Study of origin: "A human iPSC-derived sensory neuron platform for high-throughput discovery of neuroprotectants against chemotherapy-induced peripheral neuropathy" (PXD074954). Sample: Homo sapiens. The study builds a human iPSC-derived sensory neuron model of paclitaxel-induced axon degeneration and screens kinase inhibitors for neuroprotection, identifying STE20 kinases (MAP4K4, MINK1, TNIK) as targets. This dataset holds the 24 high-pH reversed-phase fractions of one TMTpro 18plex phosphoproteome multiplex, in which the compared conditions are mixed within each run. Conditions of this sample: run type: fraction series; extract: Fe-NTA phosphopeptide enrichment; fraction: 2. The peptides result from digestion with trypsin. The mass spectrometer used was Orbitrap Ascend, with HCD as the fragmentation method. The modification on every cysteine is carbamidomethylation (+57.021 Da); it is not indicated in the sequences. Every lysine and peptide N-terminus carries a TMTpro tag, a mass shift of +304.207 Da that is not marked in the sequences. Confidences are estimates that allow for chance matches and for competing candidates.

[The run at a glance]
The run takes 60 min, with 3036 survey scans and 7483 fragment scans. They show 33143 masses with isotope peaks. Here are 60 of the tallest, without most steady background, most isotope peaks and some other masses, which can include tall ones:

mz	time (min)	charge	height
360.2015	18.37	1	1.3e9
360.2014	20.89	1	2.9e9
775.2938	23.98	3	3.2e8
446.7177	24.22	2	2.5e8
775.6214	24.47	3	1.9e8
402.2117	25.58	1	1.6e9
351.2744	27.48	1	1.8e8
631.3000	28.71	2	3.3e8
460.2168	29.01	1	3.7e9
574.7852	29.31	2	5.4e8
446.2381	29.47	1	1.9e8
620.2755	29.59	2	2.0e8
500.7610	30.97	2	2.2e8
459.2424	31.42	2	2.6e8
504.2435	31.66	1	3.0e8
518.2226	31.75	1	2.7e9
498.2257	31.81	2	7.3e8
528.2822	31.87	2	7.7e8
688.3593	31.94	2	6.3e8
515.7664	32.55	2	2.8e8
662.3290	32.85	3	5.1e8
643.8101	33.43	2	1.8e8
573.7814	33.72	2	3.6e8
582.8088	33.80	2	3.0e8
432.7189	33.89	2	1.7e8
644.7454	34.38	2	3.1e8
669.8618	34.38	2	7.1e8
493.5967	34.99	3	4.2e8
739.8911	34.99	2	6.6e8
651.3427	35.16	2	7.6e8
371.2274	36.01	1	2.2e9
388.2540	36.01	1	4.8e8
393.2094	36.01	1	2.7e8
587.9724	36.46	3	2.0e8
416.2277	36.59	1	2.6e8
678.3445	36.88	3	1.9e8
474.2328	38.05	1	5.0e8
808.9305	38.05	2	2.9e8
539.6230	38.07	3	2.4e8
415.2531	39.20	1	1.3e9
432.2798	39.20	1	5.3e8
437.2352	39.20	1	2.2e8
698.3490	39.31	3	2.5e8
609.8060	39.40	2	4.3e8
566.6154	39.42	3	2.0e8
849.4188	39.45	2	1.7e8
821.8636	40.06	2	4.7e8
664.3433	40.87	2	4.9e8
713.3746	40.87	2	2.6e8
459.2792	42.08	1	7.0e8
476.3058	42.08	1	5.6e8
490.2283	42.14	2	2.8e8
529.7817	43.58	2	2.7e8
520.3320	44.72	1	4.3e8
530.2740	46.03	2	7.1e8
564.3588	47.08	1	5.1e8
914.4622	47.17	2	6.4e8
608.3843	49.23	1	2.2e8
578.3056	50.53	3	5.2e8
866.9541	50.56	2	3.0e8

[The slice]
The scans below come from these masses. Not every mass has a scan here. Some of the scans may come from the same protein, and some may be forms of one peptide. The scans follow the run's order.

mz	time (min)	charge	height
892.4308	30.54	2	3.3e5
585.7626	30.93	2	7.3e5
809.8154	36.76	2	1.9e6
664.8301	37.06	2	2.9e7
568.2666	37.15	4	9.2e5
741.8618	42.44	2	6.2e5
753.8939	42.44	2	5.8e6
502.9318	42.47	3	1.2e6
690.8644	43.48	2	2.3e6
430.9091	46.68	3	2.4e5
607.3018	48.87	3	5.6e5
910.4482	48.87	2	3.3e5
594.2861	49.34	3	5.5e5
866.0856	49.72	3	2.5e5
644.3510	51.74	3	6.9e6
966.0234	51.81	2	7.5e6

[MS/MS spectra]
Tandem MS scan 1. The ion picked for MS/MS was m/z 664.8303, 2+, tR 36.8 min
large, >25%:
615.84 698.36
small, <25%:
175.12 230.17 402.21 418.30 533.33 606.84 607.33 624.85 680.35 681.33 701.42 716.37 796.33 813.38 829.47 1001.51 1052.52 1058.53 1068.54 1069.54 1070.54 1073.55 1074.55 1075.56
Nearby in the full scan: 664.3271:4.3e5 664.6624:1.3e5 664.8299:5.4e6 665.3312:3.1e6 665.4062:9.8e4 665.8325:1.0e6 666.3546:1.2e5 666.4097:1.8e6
What each peak is: y1 = 175.12 | y4-H3PO4 = 402.21 | b1 = 418.30 | b2 = 533.33 | p-H3PO4++ = 615.84 | y7-H3PO4 = 698.36 | b4 = 701.42 | y7 = 796.33 | y8-H3PO4 = 813.38 | b5 = 829.47
ID: LDPAQS[Phospho]ASR
Chance of being right: 55%
Could also be: LDPAQSAS[Phospho]R - 40%
The fragments leave the site open.

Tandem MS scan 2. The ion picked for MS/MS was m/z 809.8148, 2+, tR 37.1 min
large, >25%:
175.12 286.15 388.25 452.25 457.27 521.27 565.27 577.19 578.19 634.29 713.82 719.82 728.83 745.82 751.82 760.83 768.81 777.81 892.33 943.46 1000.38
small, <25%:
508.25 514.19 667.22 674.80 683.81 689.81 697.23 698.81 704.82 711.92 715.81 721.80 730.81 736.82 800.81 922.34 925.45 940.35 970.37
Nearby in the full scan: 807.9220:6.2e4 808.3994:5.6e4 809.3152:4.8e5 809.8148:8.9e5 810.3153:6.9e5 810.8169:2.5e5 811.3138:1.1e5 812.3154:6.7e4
What each peak is: none
ID: no confident match

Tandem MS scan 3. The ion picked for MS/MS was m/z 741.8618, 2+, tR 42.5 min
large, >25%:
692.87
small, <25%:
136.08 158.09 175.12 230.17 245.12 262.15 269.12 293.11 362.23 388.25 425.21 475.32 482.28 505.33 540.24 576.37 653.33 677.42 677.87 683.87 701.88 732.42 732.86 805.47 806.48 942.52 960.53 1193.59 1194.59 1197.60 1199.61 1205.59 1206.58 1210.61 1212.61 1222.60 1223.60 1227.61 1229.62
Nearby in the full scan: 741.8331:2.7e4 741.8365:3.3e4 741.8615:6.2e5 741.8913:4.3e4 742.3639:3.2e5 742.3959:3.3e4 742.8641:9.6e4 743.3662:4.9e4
What each peak is: imm. Y = 136.08 | y1-NH3 = 158.09 | y1 = 175.12 | y2-NH3 = 245.12 | y2 = 262.15 | b1 = 362.23 | y3 = 425.21 | b2 = 475.32 | y4 = 540.24 | b3 = 576.37 | y5 = 653.33 | p-H3PO4++ = 692.87 | b5-H3PO4 = 732.42 | p-H2O++ = 732.86 | b7-H3PO4 = 960.53
ID: GLTS[Phospho]SIDYSR
Chance of being right: 50%
Could also be: GLTSS[Phospho]IDYSR - 45%
The fragments leave the site open.

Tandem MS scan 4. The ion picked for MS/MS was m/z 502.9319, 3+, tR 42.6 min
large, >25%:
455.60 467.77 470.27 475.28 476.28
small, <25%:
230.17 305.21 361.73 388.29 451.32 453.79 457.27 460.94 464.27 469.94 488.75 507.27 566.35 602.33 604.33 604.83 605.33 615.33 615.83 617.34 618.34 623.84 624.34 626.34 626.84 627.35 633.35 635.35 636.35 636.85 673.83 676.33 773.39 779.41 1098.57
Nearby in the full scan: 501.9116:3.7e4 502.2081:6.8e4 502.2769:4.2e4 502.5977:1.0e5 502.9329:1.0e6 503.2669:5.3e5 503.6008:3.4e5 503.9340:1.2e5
What each peak is: whole tag = 305.21 | y3++ = 361.73 | y1 = 451.32 | y5++ = 467.77 | p-H3PO4+++ = 470.27 | b2-H3PO4 = 475.28 | y2 = 566.35
ID: TS[Phospho]PDRDK
Chance of being right: 80%
Could also be: T[Phospho]SPDRDK - 15%
The fragments leave the site open.

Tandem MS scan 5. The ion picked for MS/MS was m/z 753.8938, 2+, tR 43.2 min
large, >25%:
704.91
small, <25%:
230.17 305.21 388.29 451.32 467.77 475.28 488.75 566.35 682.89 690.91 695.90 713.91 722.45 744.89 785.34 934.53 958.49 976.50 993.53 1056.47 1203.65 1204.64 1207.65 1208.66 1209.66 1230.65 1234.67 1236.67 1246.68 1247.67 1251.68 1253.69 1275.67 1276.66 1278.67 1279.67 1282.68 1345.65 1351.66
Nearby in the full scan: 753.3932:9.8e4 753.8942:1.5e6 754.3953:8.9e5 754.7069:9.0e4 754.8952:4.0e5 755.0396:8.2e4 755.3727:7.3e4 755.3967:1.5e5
What each peak is: whole tag = 305.21 | y1 = 451.32 | y5++ = 467.77 | b2-H3PO4 = 475.28 | y2 = 566.35 | p-H3PO4++ = 704.91 | y3 = 722.45 | p-H2O++ = 744.89 | b4 = 785.34 | y5 = 934.53 | b6-H3PO4 = 958.49 | b6 = 1056.47
ID: TS[Phospho]PDRDK
Chance of being right: 85%
Could also be: T[Phospho]SPDRDK - 10%
The fragments leave the site open.

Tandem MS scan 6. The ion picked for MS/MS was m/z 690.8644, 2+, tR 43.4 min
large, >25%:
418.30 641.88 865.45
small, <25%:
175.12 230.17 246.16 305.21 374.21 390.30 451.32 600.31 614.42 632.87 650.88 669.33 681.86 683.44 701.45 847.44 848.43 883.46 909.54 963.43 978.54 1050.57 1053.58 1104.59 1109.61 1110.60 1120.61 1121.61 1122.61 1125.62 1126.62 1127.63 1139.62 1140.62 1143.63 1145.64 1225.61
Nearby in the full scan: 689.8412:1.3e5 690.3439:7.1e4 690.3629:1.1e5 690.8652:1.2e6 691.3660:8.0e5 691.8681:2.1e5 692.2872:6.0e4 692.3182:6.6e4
What each peak is: y1 = 175.12 | y2 = 246.16 | whole tag = 305.21 | y3 = 374.21 | a1 = 390.30 | b1 = 418.30 | y5 = 600.31 | b3 = 614.42 | p-H3PO4++ = 641.88 | y6-H3PO4 = 669.33 | p-H2O++ = 681.86 | b4-H3PO4 = 683.44 | y8-H3PO4 = 865.45 | b6-H3PO4 = 909.54 | y8 = 963.43
ID: IPVS[Phospho]PEQAR
Chance of being right: 99%

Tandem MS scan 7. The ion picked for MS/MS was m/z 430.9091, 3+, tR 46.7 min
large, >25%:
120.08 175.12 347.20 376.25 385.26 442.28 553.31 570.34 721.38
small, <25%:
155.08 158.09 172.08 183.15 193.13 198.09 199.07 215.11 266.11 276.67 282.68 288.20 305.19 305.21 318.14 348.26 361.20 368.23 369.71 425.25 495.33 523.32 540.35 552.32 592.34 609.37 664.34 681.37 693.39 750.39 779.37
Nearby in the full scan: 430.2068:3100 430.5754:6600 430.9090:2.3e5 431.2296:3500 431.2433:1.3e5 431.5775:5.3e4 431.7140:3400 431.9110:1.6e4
What each peak is: imm. F = 120.08 | int(GP) = 155.08 | y1-NH3 = 158.09 | y1 = 175.12 | y3++ = 193.13 | int(S[Dehydrated]E) = 199.07 | y2 = 288.20 | whole tag = 305.21 | a1 = 348.26 | y3-NH3 = 368.23 | b1 = 376.25 | y3 = 385.26 | y4-NH3 = 425.25 | y4 = 442.28 | a2 = 495.33 | b2 = 523.32 | y5-NH3 = 553.31 | y5 = 570.34 | b3 = 592.34 | y6-H2O = 681.37 | a4 = 693.39 | b4 = 721.38 | y7-H2O = 750.39
ID: AFS[Dehydrated]EQGPLR
Chance of being right: 70%
Could also be: AFSE[Dehydrated]QGPLR - 20%
The fragments leave the site open.

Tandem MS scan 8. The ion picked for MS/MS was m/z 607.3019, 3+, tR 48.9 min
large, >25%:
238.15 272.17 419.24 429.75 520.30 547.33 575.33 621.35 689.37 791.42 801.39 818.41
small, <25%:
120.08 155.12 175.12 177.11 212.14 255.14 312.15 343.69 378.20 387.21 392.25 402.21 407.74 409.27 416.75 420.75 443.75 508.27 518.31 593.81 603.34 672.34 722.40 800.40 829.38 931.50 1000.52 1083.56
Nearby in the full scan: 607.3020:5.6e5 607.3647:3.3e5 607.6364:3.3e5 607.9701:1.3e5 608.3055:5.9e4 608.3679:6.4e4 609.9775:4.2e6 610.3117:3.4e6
What each peak is: imm. F = 120.08 | y1 = 175.12 | y2-NH3 = 255.14 | y2 = 272.17 | b1 = 392.25 | y3-NH3 = 402.21 | y3 = 419.24 | y4 = 518.31 | b2 = 520.30 | y5 = 575.33 | b3-H2O = 603.34 | b3 = 621.35 | y6-NH3 = 672.34 | y6 = 689.37 | b4 = 722.40 | b5-H3PO4 = 791.42 | y7-H2O = 800.40 | y7-NH3 = 801.39 | y7 = 818.41 | y8 = 931.50 | y9-H3PO4 = 1000.52
ID: SQTTS[Phospho]LENGVFPR
Chance of being right: 98%

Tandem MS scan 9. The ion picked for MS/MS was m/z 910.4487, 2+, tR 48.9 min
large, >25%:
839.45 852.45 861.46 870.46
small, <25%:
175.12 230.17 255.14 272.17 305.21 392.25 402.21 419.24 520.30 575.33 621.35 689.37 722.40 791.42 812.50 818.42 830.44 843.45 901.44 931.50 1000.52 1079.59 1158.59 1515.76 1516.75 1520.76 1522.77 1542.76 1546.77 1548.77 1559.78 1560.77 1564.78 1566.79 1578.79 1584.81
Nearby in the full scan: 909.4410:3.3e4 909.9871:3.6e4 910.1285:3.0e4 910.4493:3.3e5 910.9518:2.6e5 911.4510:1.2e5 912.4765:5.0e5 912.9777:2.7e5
The same neutral mass as scan 8, at another charge and at about the same time. Recurring here: that scan's b4, y1, y2, y3, y5, y6, y7 and y8.
What each peak is: y1 = 175.12 | y2-NH3 = 255.14 | y2 = 272.17 | whole tag = 305.21 | b1 = 392.25 | y3-NH3 = 402.21 | y3 = 419.24 | b2 = 520.30 | y5 = 575.33 | b3 = 621.35 | y6 = 689.37 | b4 = 722.40 | b5-H3PO4 = 791.42 | y7 = 818.42 | p-H3PO4++ = 861.46 | p-H2O++ = 901.44 | y8 = 931.50 | y9-H3PO4 = 1000.52
ID: SQTTS[Phospho]LENGVFPR
Chance of being right: 98%

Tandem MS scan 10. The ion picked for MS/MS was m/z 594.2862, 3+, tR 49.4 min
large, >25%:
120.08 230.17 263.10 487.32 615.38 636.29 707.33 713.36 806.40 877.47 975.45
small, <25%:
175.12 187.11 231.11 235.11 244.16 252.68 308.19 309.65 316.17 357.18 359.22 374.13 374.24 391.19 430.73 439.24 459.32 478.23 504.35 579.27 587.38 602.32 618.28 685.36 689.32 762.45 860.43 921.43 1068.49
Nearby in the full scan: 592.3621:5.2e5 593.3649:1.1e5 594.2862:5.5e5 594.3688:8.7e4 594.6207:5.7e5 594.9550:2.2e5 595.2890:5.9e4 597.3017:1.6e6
What each peak is: imm. F = 120.08 | y1 = 175.12 | int(FD-CO) = 235.11 | int(FD) = 263.10 | y6-H2O++ = 309.65 | y3 = 391.19 | y4 = 478.23 | b2-H3PO4 = 487.32 | y5 = 579.27 | b3-H3PO4 = 615.38 | y6-H2O = 618.28 | y6 = 636.29 | a3 = 685.36 | y7-H2O = 689.32 | y7 = 707.33 | b3 = 713.36 | b4-H3PO4 = 762.45 | y8 = 806.40 | b4 = 860.43 | b5-H3PO4 = 877.47 | y9 = 921.43 | b5 = 975.45 | y10 = 1068.49
ID: S[Phospho]LQFDVAGTSSER
Chance of being right: 99%

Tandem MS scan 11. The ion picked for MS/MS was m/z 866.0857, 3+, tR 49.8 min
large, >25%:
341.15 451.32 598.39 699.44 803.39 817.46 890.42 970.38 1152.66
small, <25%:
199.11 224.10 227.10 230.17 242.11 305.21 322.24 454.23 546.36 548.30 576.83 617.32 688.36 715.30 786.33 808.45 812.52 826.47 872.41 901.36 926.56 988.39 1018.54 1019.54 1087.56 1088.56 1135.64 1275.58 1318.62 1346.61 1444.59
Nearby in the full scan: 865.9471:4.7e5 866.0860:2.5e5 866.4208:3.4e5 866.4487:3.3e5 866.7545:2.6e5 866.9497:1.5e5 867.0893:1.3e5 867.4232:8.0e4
What each peak is: int(PE-CO) = 199.11 | int(SPG-H2O) = 224.10 | int(PE) = 227.10 | int(SPG) = 242.11 | whole tag = 305.21 | int(PEN) = 341.15 | y1 = 451.32 | int(PENL) = 454.23 | y7++ = 576.83 | y2 = 598.39 | b3-H3PO4 = 617.32 | b4-H3PO4 = 688.36 | y3 = 699.44 | b3 = 715.30 | b4 = 786.33 | b5-H3PO4 = 803.39 | y4 = 812.52 | b6-H3PO4 = 890.42 | b5 = 901.36 | y5 = 926.56 | b6-H2O = 970.38 | b6 = 988.39 | y7-NH3 = 1135.64 | y7 = 1152.66 | b11-H3PO4 = 1275.58 | b12-H3PO4 = 1346.61 | b12 = 1444.59
ID: S[Phospho]QDADSPGSSGAPENLTFK
Chance of being right: 99%

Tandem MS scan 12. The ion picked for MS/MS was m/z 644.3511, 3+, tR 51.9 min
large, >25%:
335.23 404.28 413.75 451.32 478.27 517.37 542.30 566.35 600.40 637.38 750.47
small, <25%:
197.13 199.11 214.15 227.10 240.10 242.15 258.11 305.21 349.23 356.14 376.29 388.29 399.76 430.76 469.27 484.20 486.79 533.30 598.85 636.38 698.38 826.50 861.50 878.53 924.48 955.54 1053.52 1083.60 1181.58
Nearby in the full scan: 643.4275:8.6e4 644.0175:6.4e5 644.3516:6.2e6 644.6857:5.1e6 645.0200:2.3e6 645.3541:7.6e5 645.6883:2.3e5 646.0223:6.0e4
What each peak is: int(PE-CO) = 199.11 | int(QL-CO) = 214.15 | int(PE) = 227.10 | int(EQ-H2O) = 240.10 | int(QL) = 242.15 | int(EQ) = 258.11 | whole tag = 305.21 | int(PEE) = 356.14 | a1 = 376.29 | b1 = 404.28 | y5-H2O++ = 430.76 | y1 = 451.32 | int(PEEQ) = 484.20 | b2 = 517.37 | y2 = 566.35 | b3-H3PO4 = 600.40 | y3 = 637.38 | b3 = 698.38 | y4 = 750.47 | b5-H3PO4 = 826.50 | y5-NH3 = 861.50 | y5 = 878.53 | b5 = 924.48 | b6-H3PO4 = 955.54 | b6 = 1053.52 | b7-H3PO4 = 1083.60 | b7 = 1181.58
ID: VLT[Phospho]PEEQLADK
Chance of being right: 99%

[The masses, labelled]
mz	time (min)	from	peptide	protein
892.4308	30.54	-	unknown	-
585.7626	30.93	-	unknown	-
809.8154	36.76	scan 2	unknown	-
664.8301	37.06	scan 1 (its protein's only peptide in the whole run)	LDPAQS[Phospho]ASR (site uncertain)	SPTAN1 (rests on one peptide)
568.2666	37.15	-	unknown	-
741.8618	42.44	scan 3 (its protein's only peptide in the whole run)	GLTS[Phospho]SIDYSR (site uncertain)	CEP162 (rests on one peptide)
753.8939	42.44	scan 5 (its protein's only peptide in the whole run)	TS[Phospho]PDRDK (site uncertain)	RSRC2 (rests on one peptide)
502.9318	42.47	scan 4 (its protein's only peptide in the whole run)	TS[Phospho]PDRDK (site uncertain)	RSRC2 (rests on one peptide)
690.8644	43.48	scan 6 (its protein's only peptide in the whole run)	IPVS[Phospho]PEQAR	ACTR8 (rests on one peptide)
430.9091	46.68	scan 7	AFS[Dehydrated]EQGPLR (site uncertain)	FNIP1
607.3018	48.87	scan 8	SQTTS[Phospho]LENGVFPR	FNIP1
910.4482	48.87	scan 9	SQTTS[Phospho]LENGVFPR	FNIP1
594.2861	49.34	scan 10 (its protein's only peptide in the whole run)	S[Phospho]LQFDVAGTSSER	CEP350 (rests on one peptide)
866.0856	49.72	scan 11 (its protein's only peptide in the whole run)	S[Phospho]QDADSPGSSGAPENLTFK	AFDN (rests on one peptide)
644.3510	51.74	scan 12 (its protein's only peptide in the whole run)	VLT[Phospho]PEEQLADK	EIF3J (rests on one peptide)
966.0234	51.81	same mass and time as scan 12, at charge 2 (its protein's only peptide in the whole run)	VLT[Phospho]PEEQLADK	EIF3J (rests on one peptide)

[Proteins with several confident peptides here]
- Scans 7, 8 and 9: 2 peptides of Folliculin-interacting protein 1 (FNIP1, Q8TF40). These scans cover residues 218-226 and 292-304 of its 1166 residues.